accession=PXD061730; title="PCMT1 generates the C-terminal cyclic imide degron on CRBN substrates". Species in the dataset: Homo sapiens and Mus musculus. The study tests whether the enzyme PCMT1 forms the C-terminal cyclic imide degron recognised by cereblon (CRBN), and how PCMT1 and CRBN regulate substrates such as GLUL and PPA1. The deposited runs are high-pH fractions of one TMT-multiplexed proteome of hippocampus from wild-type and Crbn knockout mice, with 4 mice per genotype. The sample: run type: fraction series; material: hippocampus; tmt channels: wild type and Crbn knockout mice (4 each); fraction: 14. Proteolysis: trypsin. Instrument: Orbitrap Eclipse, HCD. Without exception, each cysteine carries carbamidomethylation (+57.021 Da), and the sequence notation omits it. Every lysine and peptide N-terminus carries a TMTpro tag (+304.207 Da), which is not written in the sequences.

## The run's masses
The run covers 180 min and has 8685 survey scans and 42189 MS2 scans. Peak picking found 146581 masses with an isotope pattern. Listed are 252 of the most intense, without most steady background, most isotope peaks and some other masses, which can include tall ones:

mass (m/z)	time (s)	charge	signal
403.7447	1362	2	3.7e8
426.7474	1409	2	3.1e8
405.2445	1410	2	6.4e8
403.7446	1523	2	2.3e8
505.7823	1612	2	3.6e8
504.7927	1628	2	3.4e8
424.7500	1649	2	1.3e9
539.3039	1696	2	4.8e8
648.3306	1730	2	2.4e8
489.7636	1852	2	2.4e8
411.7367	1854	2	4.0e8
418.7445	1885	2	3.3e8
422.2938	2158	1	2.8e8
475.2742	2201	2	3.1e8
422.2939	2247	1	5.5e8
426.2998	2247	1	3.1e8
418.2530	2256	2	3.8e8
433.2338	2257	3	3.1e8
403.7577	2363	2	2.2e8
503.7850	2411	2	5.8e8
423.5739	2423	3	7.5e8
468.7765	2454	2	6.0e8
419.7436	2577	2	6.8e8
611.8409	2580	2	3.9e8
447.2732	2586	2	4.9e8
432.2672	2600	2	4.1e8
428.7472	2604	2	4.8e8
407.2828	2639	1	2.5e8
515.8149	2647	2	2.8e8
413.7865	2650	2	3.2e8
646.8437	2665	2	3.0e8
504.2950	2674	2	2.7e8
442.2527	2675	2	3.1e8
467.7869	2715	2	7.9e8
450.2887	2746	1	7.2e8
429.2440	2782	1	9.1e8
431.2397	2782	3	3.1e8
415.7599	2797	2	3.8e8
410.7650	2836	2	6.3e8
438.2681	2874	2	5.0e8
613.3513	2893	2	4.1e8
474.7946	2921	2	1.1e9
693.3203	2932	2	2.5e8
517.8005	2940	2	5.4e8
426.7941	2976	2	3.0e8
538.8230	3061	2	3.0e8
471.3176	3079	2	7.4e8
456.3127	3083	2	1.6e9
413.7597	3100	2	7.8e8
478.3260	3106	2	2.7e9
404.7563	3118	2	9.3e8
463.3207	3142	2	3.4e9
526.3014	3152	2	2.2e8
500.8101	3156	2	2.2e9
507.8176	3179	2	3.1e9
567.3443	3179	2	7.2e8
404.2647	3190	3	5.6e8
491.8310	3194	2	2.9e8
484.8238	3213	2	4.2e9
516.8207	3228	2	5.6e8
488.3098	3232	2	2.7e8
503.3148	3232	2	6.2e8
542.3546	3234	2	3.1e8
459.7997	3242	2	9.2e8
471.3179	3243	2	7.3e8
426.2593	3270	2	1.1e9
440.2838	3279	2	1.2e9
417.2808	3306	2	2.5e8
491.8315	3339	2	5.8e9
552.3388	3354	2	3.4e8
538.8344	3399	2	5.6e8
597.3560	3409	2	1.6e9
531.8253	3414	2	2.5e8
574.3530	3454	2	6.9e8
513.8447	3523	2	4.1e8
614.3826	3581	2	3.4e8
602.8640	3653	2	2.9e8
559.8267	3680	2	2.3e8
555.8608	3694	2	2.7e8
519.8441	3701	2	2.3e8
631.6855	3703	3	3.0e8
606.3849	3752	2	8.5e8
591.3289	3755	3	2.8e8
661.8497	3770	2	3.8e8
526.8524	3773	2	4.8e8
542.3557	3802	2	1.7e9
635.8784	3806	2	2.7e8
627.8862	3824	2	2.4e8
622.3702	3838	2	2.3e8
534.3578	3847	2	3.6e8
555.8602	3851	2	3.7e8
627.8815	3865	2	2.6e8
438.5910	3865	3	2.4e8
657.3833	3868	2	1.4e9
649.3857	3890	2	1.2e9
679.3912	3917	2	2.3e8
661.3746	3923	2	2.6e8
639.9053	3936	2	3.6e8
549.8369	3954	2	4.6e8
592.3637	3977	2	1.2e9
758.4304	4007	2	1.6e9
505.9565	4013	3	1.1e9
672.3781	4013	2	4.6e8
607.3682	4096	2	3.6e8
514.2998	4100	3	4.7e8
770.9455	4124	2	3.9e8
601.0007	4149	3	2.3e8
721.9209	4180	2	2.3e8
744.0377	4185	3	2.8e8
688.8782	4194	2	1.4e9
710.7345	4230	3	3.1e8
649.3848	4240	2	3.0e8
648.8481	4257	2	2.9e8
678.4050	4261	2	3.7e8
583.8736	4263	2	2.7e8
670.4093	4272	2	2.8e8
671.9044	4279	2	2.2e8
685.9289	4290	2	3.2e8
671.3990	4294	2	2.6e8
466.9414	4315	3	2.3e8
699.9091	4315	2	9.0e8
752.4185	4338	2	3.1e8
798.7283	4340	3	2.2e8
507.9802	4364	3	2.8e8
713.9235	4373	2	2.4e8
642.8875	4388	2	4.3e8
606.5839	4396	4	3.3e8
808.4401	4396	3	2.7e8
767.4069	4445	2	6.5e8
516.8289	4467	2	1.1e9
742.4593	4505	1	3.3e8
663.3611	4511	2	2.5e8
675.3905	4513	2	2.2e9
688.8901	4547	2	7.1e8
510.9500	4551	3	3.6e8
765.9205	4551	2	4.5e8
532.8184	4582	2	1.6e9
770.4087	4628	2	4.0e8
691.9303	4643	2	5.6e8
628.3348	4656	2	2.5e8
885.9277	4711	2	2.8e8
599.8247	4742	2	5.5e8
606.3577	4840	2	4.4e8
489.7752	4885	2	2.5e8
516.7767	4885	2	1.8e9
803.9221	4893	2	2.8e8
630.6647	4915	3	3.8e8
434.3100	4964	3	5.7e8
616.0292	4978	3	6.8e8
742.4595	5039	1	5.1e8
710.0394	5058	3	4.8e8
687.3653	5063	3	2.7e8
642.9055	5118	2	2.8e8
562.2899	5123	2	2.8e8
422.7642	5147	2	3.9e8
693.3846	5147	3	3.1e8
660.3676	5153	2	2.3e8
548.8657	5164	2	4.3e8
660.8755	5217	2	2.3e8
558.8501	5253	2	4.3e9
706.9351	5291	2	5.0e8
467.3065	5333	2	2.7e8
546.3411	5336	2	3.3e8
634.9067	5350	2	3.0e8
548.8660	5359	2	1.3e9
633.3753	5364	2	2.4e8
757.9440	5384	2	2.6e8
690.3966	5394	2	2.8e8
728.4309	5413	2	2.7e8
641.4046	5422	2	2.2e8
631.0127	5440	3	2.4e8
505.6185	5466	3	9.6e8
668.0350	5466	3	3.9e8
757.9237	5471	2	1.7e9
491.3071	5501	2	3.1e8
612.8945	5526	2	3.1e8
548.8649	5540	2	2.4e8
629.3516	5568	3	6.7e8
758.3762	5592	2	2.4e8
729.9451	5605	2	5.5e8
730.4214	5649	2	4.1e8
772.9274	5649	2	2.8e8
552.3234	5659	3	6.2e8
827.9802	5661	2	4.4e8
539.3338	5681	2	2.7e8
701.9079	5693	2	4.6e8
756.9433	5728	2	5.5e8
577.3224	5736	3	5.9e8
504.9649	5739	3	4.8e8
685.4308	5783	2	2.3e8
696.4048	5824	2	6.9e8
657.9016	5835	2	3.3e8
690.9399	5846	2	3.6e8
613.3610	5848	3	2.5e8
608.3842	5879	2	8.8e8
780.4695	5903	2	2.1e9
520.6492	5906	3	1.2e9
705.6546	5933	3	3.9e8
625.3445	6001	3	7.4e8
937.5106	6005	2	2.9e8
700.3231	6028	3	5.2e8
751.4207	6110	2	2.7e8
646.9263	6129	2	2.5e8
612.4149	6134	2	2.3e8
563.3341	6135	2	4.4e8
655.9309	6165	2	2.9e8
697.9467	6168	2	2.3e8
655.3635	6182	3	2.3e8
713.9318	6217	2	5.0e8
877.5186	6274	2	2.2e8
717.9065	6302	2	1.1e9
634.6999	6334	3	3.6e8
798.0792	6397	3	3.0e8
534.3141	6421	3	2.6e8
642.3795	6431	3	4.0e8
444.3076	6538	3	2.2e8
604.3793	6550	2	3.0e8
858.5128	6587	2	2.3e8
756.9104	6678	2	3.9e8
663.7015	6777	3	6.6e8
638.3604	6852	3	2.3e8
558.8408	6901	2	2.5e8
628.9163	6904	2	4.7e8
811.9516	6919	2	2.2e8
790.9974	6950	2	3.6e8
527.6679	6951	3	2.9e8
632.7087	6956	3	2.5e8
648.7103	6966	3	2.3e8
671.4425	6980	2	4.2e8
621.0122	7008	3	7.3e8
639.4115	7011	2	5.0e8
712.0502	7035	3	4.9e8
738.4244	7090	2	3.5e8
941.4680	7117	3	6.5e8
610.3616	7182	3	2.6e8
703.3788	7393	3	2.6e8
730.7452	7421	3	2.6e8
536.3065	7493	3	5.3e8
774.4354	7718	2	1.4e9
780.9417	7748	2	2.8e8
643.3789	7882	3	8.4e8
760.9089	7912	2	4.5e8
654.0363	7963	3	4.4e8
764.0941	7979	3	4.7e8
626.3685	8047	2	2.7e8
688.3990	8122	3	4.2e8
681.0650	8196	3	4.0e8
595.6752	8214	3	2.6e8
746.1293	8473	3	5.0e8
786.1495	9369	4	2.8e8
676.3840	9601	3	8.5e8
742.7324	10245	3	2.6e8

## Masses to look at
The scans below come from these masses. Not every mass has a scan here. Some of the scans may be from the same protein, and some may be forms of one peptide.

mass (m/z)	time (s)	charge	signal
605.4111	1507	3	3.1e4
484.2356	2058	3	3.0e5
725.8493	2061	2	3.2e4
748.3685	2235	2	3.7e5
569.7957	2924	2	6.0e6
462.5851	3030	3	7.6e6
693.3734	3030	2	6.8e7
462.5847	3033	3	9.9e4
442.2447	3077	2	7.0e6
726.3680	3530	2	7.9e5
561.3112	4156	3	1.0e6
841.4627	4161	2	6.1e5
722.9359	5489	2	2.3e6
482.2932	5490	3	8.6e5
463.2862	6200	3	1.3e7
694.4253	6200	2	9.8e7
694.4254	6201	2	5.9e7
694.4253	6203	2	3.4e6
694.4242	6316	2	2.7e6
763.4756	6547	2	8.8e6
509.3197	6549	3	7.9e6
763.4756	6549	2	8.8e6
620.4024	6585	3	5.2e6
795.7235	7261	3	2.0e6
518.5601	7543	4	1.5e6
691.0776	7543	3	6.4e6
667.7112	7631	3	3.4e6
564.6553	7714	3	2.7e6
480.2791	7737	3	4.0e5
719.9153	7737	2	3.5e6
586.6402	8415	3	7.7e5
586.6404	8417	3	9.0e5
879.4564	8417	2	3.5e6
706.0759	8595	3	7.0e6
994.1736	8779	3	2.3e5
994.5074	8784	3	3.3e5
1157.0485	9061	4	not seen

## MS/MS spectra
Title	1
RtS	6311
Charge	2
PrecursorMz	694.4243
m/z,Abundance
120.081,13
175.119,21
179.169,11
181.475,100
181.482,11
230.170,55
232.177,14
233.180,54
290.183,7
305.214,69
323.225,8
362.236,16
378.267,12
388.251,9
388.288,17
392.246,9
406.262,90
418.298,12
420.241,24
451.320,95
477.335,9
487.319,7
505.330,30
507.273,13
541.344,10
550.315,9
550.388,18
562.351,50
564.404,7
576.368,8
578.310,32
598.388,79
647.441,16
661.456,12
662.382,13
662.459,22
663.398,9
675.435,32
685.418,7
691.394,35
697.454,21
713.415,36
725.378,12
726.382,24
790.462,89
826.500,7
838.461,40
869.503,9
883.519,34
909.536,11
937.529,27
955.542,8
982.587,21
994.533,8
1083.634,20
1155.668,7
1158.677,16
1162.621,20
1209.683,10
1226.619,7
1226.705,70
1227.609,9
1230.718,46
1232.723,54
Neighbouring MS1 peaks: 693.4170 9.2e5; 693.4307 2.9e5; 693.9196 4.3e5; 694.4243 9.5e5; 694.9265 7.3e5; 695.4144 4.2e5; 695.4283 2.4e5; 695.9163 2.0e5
Assigned peaks:
- 120.081: F immonium
- 305.214: intact tag
- 378.267: a1+
- 406.262: b1+
- 451.320: y1+
- 477.335: a2+
- 487.319: b2-H2O+
- 505.330: b2+
- 550.388: y2+
- 663.398: a4+
- 685.418: p-H2O++
- 691.394: b4+
- 697.454: y3+
- 838.461: b5+
- 883.519: y5+
- 909.536: a6+
- 937.529: b6+
- 982.587: y6+
Suggested sequence: TVEGFVK (70%)

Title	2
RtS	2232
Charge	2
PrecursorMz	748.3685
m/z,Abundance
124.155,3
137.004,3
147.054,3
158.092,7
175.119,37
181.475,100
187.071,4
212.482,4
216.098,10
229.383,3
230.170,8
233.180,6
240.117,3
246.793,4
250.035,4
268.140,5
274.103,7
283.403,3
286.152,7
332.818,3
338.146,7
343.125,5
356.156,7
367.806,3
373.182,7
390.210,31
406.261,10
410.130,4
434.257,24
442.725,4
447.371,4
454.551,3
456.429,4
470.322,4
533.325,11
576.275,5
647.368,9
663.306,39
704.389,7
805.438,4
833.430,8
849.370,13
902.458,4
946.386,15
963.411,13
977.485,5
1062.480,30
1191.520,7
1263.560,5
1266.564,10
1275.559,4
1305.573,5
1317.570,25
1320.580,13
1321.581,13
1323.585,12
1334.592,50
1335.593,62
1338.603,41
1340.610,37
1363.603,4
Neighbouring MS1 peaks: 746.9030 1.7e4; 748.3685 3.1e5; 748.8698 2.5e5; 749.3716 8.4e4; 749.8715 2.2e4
Assigned peaks:
- 158.092: y1-NH3+
- 175.119: y1+
- 274.103: GES internal
- 286.152: y2-NH3+
- 373.182: y3-NH3+
- 390.210: y3+
- 406.261: a1+
- 434.257: b1+
- 533.325: b2+
- 576.275: y5+
- 647.368: b3+
- 663.306: y6+
- 704.389: b4+
- 805.438: a5+
- 833.430: b5+
- 849.370: y8+
- 902.458: b6-H2O+
- 946.386: y9-NH3+
- 963.411: y9+
- 977.485: b7+
- 1062.480: y10+
Suggested sequence: EVNGESGESQR (99%)
From: Cell death regulator Aven (Aven, Q9D9K3)

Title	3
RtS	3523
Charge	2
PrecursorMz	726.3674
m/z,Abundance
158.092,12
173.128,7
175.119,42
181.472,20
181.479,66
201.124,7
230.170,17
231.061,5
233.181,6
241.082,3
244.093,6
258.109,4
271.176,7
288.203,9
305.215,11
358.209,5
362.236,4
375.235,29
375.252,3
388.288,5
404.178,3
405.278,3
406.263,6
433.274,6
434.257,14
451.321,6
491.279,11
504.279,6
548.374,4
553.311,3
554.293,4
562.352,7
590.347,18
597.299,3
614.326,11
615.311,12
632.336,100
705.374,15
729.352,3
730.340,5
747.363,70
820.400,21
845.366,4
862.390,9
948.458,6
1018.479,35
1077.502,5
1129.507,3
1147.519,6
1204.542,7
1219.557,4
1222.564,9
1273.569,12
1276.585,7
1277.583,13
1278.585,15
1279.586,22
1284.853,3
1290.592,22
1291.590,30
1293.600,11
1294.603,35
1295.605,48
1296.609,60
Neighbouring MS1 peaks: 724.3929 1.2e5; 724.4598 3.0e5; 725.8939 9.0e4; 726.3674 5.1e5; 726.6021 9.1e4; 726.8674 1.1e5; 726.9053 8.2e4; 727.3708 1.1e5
Assigned peaks:
- 158.092: y1-NH3+
- 173.128: SL-CO internal
- 175.119: y1+
- 201.124: SL internal
- 231.061: DD internal
- 244.093: DQ internal
- 258.109: QE internal
- 271.176: y2-NH3+
- 288.203: y2+
- 305.215: intact tag
- 358.209: y3-NH3+
- 375.235: y3+
- 406.263: a1+
- 434.257: b1+
- 491.279: b2+
- 504.279: y4+
- 562.352: a3+
- 590.347: b3+
- 614.326: y5-H2O+
- 615.311: y5-NH3+
- 632.336: y5+
- 705.374: b4+
- 729.352: y6-H2O+
- 730.340: y6-NH3+
- 747.363: y6+
- 820.400: b5+
- 845.366: y7-NH3+
- 862.390: y7+
- 948.458: b6+
- 1018.479: y9+
- 1077.502: b7+
Suggested sequence: EGVDDQESLR (99%)
From: Secretogranin-1 (Chgb, P16014)

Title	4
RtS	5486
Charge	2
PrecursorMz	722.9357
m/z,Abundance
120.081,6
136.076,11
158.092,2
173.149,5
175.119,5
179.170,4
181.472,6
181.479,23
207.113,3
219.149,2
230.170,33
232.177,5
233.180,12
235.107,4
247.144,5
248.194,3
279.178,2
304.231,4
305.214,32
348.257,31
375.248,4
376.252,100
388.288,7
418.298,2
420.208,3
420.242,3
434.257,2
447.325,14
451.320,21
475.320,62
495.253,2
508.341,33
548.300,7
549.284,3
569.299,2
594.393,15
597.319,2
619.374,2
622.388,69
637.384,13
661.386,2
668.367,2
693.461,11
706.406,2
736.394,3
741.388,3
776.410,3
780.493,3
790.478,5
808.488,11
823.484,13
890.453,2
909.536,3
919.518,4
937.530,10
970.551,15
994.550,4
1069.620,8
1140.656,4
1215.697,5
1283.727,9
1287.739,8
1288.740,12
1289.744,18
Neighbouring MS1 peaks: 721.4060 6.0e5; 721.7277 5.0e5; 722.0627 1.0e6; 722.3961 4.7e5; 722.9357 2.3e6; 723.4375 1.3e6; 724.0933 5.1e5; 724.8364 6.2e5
Assigned peaks:
- 120.081: F immonium
- 219.149: VF-CO internal
- 247.144: VF internal
- 305.214: intact tag
- 348.257: a1+
- 376.252: b1+
- 447.325: a2+
- 451.320: y1+
- 475.320: b2+
- 508.341: y2+
- 594.393: a3+
- 619.374: y3-H2O+
- 622.388: b3+
- 637.384: y3+
- 706.406: y4-H2O+
- 780.493: a5+
- 790.478: b5-H2O+
- 808.488: b5+
- 823.484: y5+
- 909.536: a6+
- 919.518: b6-H2O+
- 937.530: b6+
- 970.551: y6+
- 994.550: b7+
- 1069.620: y7+
Suggested sequence: AVFVSEGK (99%)
From: Coronin-1A (Coro1a, O89053)

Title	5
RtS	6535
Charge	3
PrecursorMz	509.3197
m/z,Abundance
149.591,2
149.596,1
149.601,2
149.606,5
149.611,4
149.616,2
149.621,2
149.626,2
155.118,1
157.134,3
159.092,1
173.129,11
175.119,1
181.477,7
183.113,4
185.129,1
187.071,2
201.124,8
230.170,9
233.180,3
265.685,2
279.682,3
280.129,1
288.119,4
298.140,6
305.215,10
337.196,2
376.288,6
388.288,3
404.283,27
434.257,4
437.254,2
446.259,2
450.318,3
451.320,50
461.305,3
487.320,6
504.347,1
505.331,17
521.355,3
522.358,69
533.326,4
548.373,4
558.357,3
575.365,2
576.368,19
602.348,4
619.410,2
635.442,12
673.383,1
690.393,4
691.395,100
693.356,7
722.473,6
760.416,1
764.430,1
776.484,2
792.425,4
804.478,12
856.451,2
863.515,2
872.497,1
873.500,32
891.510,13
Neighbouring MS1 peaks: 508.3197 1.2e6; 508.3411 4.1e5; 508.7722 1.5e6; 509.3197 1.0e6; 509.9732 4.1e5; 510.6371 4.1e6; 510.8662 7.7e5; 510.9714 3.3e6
Assigned peaks:
- 157.134: LA-CO internal
- 173.129: IS-CO internal
- 183.113: IS-H2O internal
- 185.129: LA internal
- 187.071: AD internal
- 201.124: IS internal
- 288.119: TAD internal
- 305.215: intact tag
- 376.288: a1+
- 404.283: b1+
- 451.320: y1+
- 487.320: b2-H2O+
- 504.347: y2-H2O+
- 505.331: b2+
- 522.358: y2+
- 548.373: a3+
- 558.357: b3-H2O+
- 576.368: b3+
- 635.442: y3+
- 673.383: b4-H2O+
- 691.395: b4+
- 722.473: y4+
- 776.484: a5+
- 804.478: b5+
- 863.515: a6+
- 873.500: b6-H2O+
- 891.510: b6+
Suggested sequence: VTADISLAK (90%); else VTADLSLAK (5%)
Leucine and isoleucine cannot be told apart here.
From: Voltage-dependent L-type calcium channel subunit beta-4 (Cacnb4, Q8R0S4) (or a close relative)

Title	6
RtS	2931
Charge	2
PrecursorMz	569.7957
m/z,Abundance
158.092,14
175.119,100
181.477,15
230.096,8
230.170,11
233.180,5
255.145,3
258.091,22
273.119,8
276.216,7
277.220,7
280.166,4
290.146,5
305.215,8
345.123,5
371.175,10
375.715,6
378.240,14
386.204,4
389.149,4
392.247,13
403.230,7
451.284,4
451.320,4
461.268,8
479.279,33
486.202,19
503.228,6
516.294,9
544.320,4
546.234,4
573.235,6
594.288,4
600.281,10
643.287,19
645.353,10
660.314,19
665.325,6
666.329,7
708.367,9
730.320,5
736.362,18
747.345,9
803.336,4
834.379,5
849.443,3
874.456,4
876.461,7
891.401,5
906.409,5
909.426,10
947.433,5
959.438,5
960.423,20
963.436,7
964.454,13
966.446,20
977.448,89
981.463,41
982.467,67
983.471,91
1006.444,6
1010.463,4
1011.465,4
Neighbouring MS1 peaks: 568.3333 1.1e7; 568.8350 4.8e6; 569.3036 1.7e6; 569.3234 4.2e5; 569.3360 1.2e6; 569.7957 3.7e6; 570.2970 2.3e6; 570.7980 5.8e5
Assigned peaks:
- 158.092: y1-NH3+
- 175.119: y1+
- 273.119: y2-NH3+
- 290.146: y2+
- 305.215: intact tag
- 345.123: SPC internal
- 371.175: PCL internal
- 386.204: y3-NH3+
- 389.149: CLD internal
- 392.247: b1+
- 403.230: y3+
- 451.284: a2+
- 461.268: b2-H2O+
- 479.279: b2+
- 486.202: PCLD internal
- 546.234: y4-NH3+
- 643.287: y5-NH3+
- 660.314: y5+
- 708.367: a4+
- 730.320: y6-NH3+
- 736.362: b4+
- 747.345: y6+
- 849.443: b5+
Suggested sequence: SSPCLDR (99%)
From: Ankyrin 2, brain (Ank2, A0A1D5RLB2)

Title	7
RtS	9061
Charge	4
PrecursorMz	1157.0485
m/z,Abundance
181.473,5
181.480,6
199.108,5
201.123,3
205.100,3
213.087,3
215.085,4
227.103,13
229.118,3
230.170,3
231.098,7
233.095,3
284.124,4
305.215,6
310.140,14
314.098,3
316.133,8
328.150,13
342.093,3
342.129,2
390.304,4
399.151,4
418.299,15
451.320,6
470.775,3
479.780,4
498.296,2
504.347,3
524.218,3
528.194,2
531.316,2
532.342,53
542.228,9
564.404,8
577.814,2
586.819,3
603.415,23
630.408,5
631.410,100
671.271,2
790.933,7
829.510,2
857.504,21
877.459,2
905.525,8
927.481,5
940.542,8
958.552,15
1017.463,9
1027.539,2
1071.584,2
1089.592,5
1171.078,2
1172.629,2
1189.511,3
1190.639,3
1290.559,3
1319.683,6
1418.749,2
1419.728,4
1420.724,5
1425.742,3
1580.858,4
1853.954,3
Assigned peaks: none
Suggested sequence: unassigned

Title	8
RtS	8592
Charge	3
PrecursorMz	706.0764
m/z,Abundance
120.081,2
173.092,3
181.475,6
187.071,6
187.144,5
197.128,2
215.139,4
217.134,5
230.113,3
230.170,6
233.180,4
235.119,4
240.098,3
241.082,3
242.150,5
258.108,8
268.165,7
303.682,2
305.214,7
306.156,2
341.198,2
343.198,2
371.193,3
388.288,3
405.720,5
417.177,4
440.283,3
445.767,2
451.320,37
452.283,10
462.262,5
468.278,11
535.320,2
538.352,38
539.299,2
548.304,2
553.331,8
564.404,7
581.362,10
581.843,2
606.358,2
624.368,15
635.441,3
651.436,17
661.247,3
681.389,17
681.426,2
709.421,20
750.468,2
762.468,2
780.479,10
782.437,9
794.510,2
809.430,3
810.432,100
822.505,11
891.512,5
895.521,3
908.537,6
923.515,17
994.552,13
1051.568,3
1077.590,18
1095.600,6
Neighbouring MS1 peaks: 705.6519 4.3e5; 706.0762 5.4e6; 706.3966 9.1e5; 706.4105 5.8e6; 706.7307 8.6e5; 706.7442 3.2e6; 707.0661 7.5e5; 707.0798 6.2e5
Assigned peaks:
- 120.081: F immonium
- 173.092: TA internal
- 187.071: GE internal
- 187.144: TI-CO internal
- 197.128: TI-H2O internal
- 215.139: TI internal
- 230.113: TAG internal
- 240.098: QE-H2O internal
- 242.150: IQ internal
- 258.108: QE internal
- 305.214: intact tag
- 343.198: TIQ internal
- 371.193: IQE internal
- 445.767: y5-H2O++
- 451.320: y1+
- 452.283: b1+
- 535.320: b2-H2O+
- 538.352: y2+
- 553.331: b2+
- 606.358: b3-H2O+
- 624.368: b3+
- 651.436: y3+
- 681.389: b4+
- 709.421: y10-H2O++
- 762.468: y4-H2O+
- 780.479: y4+
- 782.437: a5+
- 810.432: b5+
- 891.512: y5-NH3+
- 895.521: a6+
- 908.537: y5+
- 923.515: b6+
- 994.552: b7+
- 1077.590: b8-H2O+
- 1095.600: b8+
Suggested sequence: FTAGEIATIQELSK (99%)
From: Intraflagellar transport-associated protein (Iftap, Q9CQI4)

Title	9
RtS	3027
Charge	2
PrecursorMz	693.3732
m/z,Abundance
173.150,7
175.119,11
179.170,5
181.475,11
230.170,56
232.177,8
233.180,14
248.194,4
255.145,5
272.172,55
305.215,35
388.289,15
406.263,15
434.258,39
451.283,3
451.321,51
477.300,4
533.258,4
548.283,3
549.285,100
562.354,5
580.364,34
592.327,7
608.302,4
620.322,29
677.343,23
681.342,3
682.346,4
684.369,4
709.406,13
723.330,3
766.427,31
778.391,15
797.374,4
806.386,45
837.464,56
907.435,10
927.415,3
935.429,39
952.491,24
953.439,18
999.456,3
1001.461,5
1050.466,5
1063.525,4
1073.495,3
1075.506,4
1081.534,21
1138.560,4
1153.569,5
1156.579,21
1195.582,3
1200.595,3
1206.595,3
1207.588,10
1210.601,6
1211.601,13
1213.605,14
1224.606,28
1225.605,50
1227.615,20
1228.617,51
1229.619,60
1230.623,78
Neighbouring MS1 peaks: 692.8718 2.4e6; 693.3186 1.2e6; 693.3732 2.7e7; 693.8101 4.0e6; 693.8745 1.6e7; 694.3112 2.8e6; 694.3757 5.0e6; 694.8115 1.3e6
Assigned peaks:
- 305.215: intact tag
- 406.263: a1+
- 434.258: b1+
- 451.321: y1+
- 549.285: b2+
- 562.354: y2-H2O+
- 580.364: y2+
- 592.327: a3+
- 620.322: b3+
- 677.343: b4+
- 684.369: p-H2O++
- 709.406: y3+
- 766.427: y4+
- 778.391: a5+
- 806.386: b5+
- 837.464: y5+
- 907.435: a6+
- 935.429: b6+
- 952.491: y6+
Suggested sequence: EDAGEEK (99%)
From: Secretogranin-1 (Chgb, P16014)

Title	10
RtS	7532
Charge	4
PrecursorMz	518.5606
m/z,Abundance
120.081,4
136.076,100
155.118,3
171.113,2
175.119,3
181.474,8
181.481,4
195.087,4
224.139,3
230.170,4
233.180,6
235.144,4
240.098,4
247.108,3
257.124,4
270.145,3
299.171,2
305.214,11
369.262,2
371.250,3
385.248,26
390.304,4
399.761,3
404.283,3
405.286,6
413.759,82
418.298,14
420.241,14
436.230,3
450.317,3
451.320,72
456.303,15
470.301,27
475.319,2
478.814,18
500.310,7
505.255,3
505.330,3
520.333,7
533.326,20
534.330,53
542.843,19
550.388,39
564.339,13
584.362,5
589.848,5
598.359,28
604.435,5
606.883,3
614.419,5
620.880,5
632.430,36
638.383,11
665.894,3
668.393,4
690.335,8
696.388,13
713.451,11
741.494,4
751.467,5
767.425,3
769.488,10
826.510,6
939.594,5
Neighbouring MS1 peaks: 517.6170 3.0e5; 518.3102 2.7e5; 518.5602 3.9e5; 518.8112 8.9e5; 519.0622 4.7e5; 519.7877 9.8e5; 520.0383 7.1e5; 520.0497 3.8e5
Assigned peaks:
- 136.076: Y immonium
- 171.113: GL internal
- 195.087: HG internal
- 257.124: QQ internal
- 299.171: GLQ internal
- 305.214: intact tag
- 385.248: b4++
- 390.304: a1+
- 413.759: b5++
- 418.298: b1+
- 436.230: HGLQ internal
- 451.320: y1+
- 470.301: b6++
- 534.330: b7++
- 550.388: y2+
- 589.848: b8-NH3++
- 598.359: b8++
- 604.435: a3+
- 614.419: b3-H2O+
- 632.430: b3+
- 713.451: y3+
- 741.494: a4+
- 769.488: b4+
- 826.510: b5+
- 939.594: b6+
Suggested sequence: LTLHGLQQYYVK (99%)
From: Spliceosome RNA helicase Ddx39b (Ddx39b, Q9Z1N5) (or a close relative)

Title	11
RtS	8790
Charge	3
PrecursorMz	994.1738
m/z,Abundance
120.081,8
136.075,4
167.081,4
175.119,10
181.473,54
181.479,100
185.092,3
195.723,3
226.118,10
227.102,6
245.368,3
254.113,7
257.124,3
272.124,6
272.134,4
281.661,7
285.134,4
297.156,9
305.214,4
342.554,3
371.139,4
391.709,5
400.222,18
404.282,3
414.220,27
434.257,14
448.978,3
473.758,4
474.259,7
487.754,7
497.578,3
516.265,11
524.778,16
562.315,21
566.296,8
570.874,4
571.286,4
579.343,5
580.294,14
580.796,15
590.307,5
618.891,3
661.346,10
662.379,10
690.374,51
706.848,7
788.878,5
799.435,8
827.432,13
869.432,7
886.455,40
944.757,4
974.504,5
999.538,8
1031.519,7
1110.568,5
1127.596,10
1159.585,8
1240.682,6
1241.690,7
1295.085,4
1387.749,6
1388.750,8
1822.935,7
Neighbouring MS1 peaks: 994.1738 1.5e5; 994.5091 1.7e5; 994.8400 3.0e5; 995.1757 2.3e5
Assigned peaks:
- 120.081: F immonium
- 136.075: Y immonium
- 167.081: PS-H2O internal
- 175.119: y1+
- 185.092: PS internal
- 226.118: QP internal
- 254.113: PSS-H2O internal
- 257.124: QQ internal
- 272.124: PSS internal
- 272.134: y2-NH3+
- 285.134: HF internal
- 297.156: PQA internal
- 305.214: intact tag
- 414.220: b4++
- 434.257: b1+
- 487.754: b5++
- 516.265: b6++
- 562.315: b2+
- 571.286: b7-H2O++
- 580.294: b7++
- 580.796: b7++ isotope
- 590.307: y5+
- 661.346: y6+
- 662.379: a3+
- 690.374: b3+
- 706.848: b10-H2O++
- 799.435: a4+
- 827.432: b4+
- 869.432: y8-NH3+
- 886.455: y8+
- 974.504: b5+
- 999.538: y9+
- 1031.519: b6+
- 1110.568: y10-NH3+
- 1127.596: y10+
- 1159.585: b7+
- 1240.682: y11+
- 1241.690: y11+ isotope
- 1387.749: y12+
- 1388.750: y12+ isotope
Suggested sequence: EQQHFGQPSSYFLQLPQAMGLNR (99%)
From: Kynurenine--oxoglutarate transaminase 1 (Kyat1, Q8BTY1)

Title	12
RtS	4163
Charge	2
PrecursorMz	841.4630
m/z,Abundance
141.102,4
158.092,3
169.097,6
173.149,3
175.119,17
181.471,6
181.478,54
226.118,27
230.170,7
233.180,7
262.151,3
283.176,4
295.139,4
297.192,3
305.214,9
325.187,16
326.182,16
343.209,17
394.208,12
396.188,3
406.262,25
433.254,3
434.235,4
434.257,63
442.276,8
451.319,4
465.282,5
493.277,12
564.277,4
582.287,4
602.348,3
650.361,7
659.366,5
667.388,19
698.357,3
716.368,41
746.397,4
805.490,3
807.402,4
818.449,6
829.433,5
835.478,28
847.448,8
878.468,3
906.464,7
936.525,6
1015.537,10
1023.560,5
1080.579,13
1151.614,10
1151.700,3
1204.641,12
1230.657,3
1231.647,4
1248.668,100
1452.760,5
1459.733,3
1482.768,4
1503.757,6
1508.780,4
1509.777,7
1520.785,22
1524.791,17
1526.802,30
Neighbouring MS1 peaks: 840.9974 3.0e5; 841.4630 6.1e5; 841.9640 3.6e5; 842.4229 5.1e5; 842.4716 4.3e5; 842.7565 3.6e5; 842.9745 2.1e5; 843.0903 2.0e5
Assigned peaks:
- 141.102: PA-CO internal
- 158.092: y1-NH3+
- 169.097: PA internal
- 175.119: y1+
- 226.118: PQ internal
- 305.214: intact tag
- 325.187: PQV internal
- 326.182: y3-NH3+
- 343.209: y3+
- 394.208: PAPQ internal
- 406.262: a1+
- 434.257: b1+
- 442.276: y4+
- 493.277: PAPQV internal
- 602.348: b3+
- 650.361: y6-NH3+
- 659.366: b4+
- 667.388: y6+
- 746.397: b5+
- 818.449: y8-NH3+
- 829.433: b6-H2O+
- 835.478: y8+
- 847.448: b6+
- 936.525: y9+
- 1015.537: b8+
- 1023.560: y10+
- 1080.579: y11+
- 1151.614: y12+
- 1230.657: y13-H2O+
- 1231.647: y13-NH3+
- 1248.668: y13+
Suggested sequence: EPAGSTPAPQVPAR (99%)
From: Neuronal tyrosine-phosphorylated phosphoinositide-3-kinase adapter 1 (Nyap1, Q6PFX7)

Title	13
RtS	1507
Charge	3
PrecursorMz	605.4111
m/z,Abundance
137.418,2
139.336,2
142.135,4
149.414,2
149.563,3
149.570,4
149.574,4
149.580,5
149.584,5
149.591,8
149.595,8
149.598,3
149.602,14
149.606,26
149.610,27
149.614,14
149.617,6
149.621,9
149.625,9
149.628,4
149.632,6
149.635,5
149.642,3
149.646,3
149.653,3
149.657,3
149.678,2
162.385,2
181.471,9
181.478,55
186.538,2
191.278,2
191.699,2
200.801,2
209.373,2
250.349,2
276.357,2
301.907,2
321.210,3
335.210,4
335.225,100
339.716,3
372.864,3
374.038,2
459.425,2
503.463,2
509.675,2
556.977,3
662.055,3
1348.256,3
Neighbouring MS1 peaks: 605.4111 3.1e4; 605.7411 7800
Assigned peaks: none
Suggested sequence: no reliable match

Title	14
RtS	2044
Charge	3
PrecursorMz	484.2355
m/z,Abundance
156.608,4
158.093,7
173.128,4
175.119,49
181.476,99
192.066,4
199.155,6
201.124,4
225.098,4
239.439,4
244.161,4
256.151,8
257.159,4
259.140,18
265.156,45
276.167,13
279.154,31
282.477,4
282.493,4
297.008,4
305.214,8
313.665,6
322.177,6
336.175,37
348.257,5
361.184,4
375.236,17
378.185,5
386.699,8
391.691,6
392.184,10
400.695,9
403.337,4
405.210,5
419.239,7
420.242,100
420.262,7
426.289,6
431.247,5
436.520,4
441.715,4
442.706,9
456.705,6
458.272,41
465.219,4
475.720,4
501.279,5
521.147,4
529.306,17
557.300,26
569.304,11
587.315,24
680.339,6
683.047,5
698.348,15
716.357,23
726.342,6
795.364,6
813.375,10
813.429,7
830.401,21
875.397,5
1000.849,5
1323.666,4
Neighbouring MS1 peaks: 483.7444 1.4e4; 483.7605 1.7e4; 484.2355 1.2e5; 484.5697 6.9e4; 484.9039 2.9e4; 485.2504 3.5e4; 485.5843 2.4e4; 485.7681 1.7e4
Assigned peaks:
- 158.093: y1-NH3+
- 173.128: VT-CO internal
- 175.119: y1+
- 201.124: VT internal
- 259.140: y2-NH3+
- 276.167: y2+
- 279.154: b2++
- 305.214: intact tag
- 336.175: b3++
- 375.236: y3+
- 391.691: b4-H2O++
- 392.184: b4-NH3++
- 400.695: b4++
- 420.242: b1+
- 456.705: b5-NH3++
- 458.272: y4-CH4SO+
- 465.219: b5++
- 529.306: a2+
- 557.300: b2+
- 587.315: y5-CH4SO+
- 716.357: y6-CH4SO+
- 830.401: y7-CH4SO+
Suggested sequence: DHNEEM(+15.99)VTR (99%)
From: Secretogranin-1 (Chgb, P16014)

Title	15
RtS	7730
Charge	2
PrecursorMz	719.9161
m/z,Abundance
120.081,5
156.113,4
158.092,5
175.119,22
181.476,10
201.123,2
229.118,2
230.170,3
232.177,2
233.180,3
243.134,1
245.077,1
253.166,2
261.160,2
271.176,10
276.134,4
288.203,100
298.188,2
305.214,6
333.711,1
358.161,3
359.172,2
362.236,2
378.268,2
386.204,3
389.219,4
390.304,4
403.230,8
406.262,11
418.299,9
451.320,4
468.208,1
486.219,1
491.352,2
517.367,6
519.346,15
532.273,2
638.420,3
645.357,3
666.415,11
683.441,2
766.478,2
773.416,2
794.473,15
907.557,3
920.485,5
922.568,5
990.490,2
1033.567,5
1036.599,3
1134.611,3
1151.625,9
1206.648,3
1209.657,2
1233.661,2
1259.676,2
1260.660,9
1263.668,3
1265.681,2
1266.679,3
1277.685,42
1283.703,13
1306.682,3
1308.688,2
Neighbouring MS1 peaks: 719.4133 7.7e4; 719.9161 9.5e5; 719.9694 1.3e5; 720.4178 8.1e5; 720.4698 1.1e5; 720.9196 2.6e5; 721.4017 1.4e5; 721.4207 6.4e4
Assigned peaks:
- 120.081: F immonium
- 158.092: y1-NH3+
- 175.119: y1+
- 201.123: DL-CO internal
- 229.118: DL internal
- 243.134: LE internal
- 245.077: ED internal
- 261.160: LF internal
- 271.176: y2-NH3+
- 276.134: FQ internal
- 288.203: y2+
- 305.214: intact tag
- 358.161: LED internal
- 378.268: a1+
- 386.204: y3-NH3+
- 389.219: LFQ internal
- 403.230: y3+
- 406.262: b1+
- 486.219: QLED internal
- 491.352: a2+
- 519.346: b2+
- 532.273: y4+
- 638.420: a3+
- 645.357: y5+
- 666.415: b3+
- 766.478: a4+
- 773.416: y6+
- 794.473: b4+
- 907.557: b5+
- 920.485: y7+
- 1033.567: y8+
- 1036.599: b6+
- 1134.611: b7-NH3+
- 1151.625: b7+
Suggested sequence: TLFQLEDLR (99%)
From: Unconventional myosin-Ib (Myo1b, P46735)

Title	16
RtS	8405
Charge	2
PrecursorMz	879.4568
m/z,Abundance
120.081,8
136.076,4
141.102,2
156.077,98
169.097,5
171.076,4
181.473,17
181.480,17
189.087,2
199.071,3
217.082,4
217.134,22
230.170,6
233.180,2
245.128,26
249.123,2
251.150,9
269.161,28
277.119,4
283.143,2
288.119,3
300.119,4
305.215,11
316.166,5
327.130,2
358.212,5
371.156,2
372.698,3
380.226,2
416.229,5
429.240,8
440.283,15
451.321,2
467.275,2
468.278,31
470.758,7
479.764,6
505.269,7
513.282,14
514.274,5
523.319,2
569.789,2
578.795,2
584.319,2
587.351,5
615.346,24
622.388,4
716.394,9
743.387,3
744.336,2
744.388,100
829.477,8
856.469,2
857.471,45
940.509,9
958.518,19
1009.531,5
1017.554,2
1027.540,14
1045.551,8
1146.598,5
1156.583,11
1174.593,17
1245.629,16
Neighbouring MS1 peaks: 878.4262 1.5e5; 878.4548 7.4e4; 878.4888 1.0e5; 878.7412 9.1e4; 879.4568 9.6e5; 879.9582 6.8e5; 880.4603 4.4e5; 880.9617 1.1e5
Assigned peaks:
- 120.081: F immonium
- 136.076: Y immonium
- 141.102: AP-CO internal
- 156.077: y1+
- 169.097: AP internal
- 171.076: TS-H2O internal
- 189.087: TS internal
- 199.071: SE-H2O internal
- 217.082: SE internal
- 217.134: PF-CO internal
- 245.128: PF internal
- 249.123: FE-CO internal
- 251.150: y2-H2O+
- 269.161: y2+
- 277.119: FE internal
- 288.119: SEA internal
- 305.215: intact tag
- 316.166: APF internal
- 358.212: PFL internal
- 416.229: y3+
- 440.283: a1+
- 468.278: b1+
- 513.282: y4+
- 584.319: y5+
- 587.351: a2+
- 615.346: b2+
- 716.394: a3+
- 744.388: b3+
- 829.477: a4+
- 857.471: b4+
- 940.509: b5-H2O+
- 958.518: b5+
- 1017.554: a6+
- 1027.540: b6-H2O+
- 1045.551: b6+
- 1146.598: a7+
- 1156.583: b7-H2O+
- 1174.593: b7+
- 1245.629: b8+
Suggested sequence: YFEITSEAPFLH (99%)
From: Coronin-1A (Coro1a, O89053)

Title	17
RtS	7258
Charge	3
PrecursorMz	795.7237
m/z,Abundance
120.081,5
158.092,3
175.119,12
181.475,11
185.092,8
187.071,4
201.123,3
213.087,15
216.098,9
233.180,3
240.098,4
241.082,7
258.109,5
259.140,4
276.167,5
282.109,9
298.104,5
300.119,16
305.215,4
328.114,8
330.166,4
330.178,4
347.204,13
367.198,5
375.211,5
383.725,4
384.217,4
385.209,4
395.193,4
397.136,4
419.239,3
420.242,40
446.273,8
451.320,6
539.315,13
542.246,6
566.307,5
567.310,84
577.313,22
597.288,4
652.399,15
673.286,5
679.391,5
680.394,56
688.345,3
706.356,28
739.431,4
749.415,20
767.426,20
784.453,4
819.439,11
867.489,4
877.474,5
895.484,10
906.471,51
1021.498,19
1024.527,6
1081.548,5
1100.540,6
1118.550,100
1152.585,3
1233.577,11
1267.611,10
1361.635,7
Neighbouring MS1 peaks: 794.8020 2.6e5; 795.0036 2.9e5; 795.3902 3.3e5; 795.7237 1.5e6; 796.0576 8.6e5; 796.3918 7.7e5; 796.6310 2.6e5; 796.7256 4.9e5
Assigned peaks:
- 120.081: F immonium
- 158.092: y1-NH3+
- 175.119: y1+
- 185.092: DP-CO internal
- 187.071: EG internal
- 201.123: LS internal
- 213.087: DP internal
- 216.098: SQ internal
- 240.098: QE-H2O internal
- 258.109: QE internal
- 259.140: y2-NH3+
- 276.167: y2+
- 282.109: PDS-H2O internal
- 300.119: PDS internal
- 305.215: intact tag
- 328.114: DPD internal
- 330.166: SIE internal
- 330.178: y3-NH3+
- 347.204: y3+
- 420.242: b1+
- 446.273: y4+
- 539.315: a2+
- 542.246: PDSIE internal
- 567.310: b2+
- 577.313: y5+
- 652.399: a3+
- 673.286: PDSIEM internal
- 680.394: b3+
- 688.345: y6-H2O+
- 706.356: y6+
- 739.431: a4+
- 749.415: b4-H2O+
- 767.426: b4+
- 819.439: y7+
- 867.489: a5+
- 877.474: b5-H2O+
- 895.484: b5+
- 906.471: y8+
- 1021.498: y9+
- 1024.527: b6+
- 1081.548: b7+
- 1100.540: y10-H2O+
- 1118.550: y10+
- 1152.585: b8+
- 1233.577: y11+
- 1267.611: b9+
- 1361.635: y13+
Suggested sequence: DFLSQEGADPDSIEMVATR (99%)
From: Laminin subunit beta-2 (Lamb2, Q61292)

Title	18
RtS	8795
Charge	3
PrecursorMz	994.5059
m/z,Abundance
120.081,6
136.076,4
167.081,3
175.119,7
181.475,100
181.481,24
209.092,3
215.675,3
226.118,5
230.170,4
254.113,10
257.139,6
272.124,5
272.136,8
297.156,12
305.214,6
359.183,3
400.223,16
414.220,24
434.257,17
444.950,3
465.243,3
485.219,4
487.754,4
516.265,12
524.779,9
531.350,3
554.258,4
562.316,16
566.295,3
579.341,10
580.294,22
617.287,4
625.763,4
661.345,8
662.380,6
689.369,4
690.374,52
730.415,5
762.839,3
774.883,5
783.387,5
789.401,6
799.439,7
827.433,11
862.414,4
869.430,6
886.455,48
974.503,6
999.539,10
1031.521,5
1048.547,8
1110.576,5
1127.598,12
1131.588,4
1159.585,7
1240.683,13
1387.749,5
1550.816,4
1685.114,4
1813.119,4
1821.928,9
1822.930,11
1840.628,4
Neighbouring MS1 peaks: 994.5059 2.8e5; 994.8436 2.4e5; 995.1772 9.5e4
Assigned peaks:
- 120.081: F immonium
- 136.076: Y immonium
- 175.119: y1+
- 226.118: QP internal
- 254.113: PSS-H2O internal
- 272.124: PSS internal
- 272.136: y2-NH3+
- 297.156: PQA internal
- 305.214: intact tag
- 414.220: b4++
- 434.257: b1+
- 485.219: PQAMG internal
- 487.754: b5++
- 516.265: b6++
- 562.316: b2+
- 580.294: b7++
- 661.345: y6+
- 662.380: a3+
- 690.374: b3+
- 789.401: y7+
- 799.439: a4+
- 827.433: b4+
- 869.430: y8-NH3+
- 886.455: y8+
- 974.503: b5+
- 999.539: y9+
- 1031.521: b6+
- 1110.576: y10-NH3+
- 1127.598: y10+
- 1131.588: a7+
- 1159.585: b7+
- 1240.683: y11+
- 1387.749: y12+
- 1550.816: y13+
- 1821.928: y16+
- 1822.930: y16+ isotope
Suggested sequence: EQQHFGQPSSYFLQLPQAMGLNR via the M+1 peak (99%)
From: Kynurenine--oxoglutarate transaminase 1 (Kyat1, Q8BTY1)

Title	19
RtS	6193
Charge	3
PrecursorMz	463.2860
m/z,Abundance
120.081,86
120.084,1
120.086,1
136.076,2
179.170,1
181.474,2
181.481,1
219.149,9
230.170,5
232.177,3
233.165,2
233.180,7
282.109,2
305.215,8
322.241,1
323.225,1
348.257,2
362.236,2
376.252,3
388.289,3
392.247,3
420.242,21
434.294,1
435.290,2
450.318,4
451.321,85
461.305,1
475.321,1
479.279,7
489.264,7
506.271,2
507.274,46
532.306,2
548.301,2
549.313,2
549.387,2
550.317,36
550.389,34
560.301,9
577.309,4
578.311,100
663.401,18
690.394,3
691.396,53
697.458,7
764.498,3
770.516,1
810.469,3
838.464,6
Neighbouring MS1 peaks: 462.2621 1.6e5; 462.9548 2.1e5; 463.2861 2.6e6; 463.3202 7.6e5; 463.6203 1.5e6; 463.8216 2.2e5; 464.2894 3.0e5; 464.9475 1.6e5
Assigned peaks:
- 120.081: F immonium
- 305.215: intact tag
- 392.247: a1+
- 420.242: b1+
- 434.294: y1-NH3+
- 451.321: y1+
- 479.279: a2+
- 489.264: b2-H2O+
- 507.274: b2+
- 550.317: a3+
- 550.389: y2+
- 560.301: b3-H2O+
- 578.311: b3+
- 663.401: a4+
- 691.396: b4+
- 697.458: y3+
- 810.469: a5+
- 838.464: b5+
Suggested sequence: DSALFVK (90%)
From: Cdc42 effector protein 4 (Cdc42ep4, Q9JM96)

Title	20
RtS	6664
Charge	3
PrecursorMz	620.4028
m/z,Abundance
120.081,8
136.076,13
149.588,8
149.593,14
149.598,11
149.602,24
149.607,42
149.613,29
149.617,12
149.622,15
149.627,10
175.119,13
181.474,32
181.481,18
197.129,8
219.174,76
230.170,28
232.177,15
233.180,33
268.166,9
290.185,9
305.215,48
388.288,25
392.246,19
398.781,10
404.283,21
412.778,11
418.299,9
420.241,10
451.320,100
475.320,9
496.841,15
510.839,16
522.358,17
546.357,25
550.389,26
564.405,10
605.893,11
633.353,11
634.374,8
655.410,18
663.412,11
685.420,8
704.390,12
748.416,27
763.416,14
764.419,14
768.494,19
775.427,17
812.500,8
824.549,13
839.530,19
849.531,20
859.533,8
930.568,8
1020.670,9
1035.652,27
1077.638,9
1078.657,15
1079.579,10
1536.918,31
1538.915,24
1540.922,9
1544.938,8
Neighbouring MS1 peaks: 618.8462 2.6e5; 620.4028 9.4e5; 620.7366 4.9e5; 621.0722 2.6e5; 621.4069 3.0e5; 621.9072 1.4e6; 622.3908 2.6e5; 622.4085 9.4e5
Assigned peaks:
- 120.081: F immonium
- 268.166: PVA internal
- 305.215: intact tag
- 392.246: b1+
- 412.778: b2++
- 451.320: y1+
- 510.839: b4++
- 546.357: b5++
- 550.389: y2+
- 655.410: b7++
- 768.494: y4+
- 824.549: b2+
- 839.530: y5+
- 1020.670: b4+
- 1035.652: y7+
Suggested sequence: SKPVAFAVK (99%)
From: Voltage-dependent L-type calcium channel subunit beta-4 (Cacnb4, Q8R0S4)

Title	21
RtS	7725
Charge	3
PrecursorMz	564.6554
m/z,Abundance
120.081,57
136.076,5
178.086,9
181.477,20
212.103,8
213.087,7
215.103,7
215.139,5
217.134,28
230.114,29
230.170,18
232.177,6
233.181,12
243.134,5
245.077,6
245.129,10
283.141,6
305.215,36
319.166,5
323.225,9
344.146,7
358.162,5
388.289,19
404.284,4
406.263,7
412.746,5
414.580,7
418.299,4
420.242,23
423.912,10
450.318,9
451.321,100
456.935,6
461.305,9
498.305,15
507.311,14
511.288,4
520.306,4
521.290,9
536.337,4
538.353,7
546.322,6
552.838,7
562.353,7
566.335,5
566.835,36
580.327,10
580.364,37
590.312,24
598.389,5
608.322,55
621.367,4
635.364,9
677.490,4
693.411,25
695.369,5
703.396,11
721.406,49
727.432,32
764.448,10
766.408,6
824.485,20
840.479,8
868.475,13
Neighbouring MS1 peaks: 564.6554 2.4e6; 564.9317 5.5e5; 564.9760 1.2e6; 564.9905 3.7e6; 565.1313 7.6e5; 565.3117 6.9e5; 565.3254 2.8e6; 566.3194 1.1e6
Assigned peaks:
- 120.081: F immonium
- 217.134: FP-CO internal
- 245.129: FP internal
- 305.215: intact tag
- 412.746: y4++
- 420.242: b1+
- 451.321: y1+
- 521.290: b2+
- 562.353: y2-H2O+
- 580.327: a3+
- 580.364: y2+
- 590.312: b3-H2O+
- 608.322: b3+
- 693.411: a4+
- 703.396: b4-H2O+
- 721.406: b4+
- 727.432: y3+
- 824.485: y4+
- 840.479: a5+
- 868.475: b5+
Suggested sequence: DTSLFPFEK (99%)
From: Large ribosomal subunit protein mL40 (Mrpl40, Q9Z2Q5)

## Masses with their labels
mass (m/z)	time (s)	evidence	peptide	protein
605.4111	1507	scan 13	unassigned	-
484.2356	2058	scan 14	DHNEEM(+15.99)VTR	Chgb
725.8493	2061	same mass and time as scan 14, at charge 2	DHNEEM(+15.99)VTR	Chgb
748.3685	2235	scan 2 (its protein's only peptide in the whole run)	EVNGESGESQR	Aven (rests on one peptide)
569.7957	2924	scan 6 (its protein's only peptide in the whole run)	SSPCLDR	Ank2 (rests on one peptide)
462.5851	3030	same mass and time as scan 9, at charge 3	EDAGEEK	Chgb
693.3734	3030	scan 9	EDAGEEK	Chgb
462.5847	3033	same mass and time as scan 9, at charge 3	EDAGEEK	Chgb
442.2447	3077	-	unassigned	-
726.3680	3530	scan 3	EGVDDQESLR	Chgb
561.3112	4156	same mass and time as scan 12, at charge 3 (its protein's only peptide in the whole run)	EPAGSTPAPQVPAR	Nyap1 (rests on one peptide)
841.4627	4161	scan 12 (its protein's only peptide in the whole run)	EPAGSTPAPQVPAR	Nyap1 (rests on one peptide)
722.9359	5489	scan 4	AVFVSEGK	Coro1a
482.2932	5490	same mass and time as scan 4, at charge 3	AVFVSEGK	Coro1a
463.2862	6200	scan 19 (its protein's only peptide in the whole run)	DSALFVK	Cdc42ep4 (rests on one peptide)
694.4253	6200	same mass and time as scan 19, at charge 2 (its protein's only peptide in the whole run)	DSALFVK	Cdc42ep4 (rests on one peptide)
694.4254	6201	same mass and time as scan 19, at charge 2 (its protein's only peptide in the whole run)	DSALFVK	Cdc42ep4 (rests on one peptide)
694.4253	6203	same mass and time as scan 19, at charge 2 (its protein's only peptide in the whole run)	DSALFVK	Cdc42ep4 (rests on one peptide)
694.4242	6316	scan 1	TVEGFVK (uncertain)	-
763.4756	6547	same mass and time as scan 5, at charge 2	VTADISLAK	Cacnb4 (or a close relative)
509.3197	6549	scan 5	VTADISLAK	Cacnb4 (or a close relative)
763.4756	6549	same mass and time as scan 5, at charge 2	VTADISLAK	Cacnb4 (or a close relative)
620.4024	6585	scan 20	SKPVAFAVK	Cacnb4
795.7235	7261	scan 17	DFLSQEGADPDSIEMVATR	Lamb2
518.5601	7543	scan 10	LTLHGLQQYYVK	Ddx39b (or a close relative)
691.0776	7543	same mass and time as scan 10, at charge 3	LTLHGLQQYYVK	Ddx39b (or a close relative)
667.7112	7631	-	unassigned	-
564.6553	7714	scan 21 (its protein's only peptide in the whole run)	DTSLFPFEK	Mrpl40 (rests on one peptide)
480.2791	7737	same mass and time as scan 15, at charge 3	TLFQLEDLR	Myo1b
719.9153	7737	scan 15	TLFQLEDLR	Myo1b
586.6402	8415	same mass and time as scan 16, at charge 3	YFEITSEAPFLH	Coro1a
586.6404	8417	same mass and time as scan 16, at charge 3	YFEITSEAPFLH	Coro1a
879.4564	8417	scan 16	YFEITSEAPFLH	Coro1a
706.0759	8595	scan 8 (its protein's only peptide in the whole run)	FTAGEIATIQELSK	Iftap (rests on one peptide)
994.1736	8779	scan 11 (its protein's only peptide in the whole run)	EQQHFGQPSSYFLQLPQAMGLNR	Kyat1 (rests on one peptide)
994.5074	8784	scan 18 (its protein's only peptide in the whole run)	EQQHFGQPSSYFLQLPQAMGLNR via the M+1 peak	Kyat1 (rests on one peptide)
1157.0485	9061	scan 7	unassigned	-

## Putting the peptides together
- Scans 3, 9 and 14: 3 peptides of Secretogranin-1 (Chgb, P16014). These scans cover residues 27-35, 131-140 and 178-184 of its 677 residues.
- Scans 4 and 16: 2 peptides of Coronin-1A (Coro1a, O89053). These scans cover residues 226-233 and 294-305 of its 461 residues.
- Scans 5 and 20: 2 peptides of Voltage-dependent L-type calcium channel subunit beta-4 (Cacnb4, Q8R0S4). These scans cover residues 89-97 and 258-266 of its 519 residues. 1 of the peptides could also come from a close relative.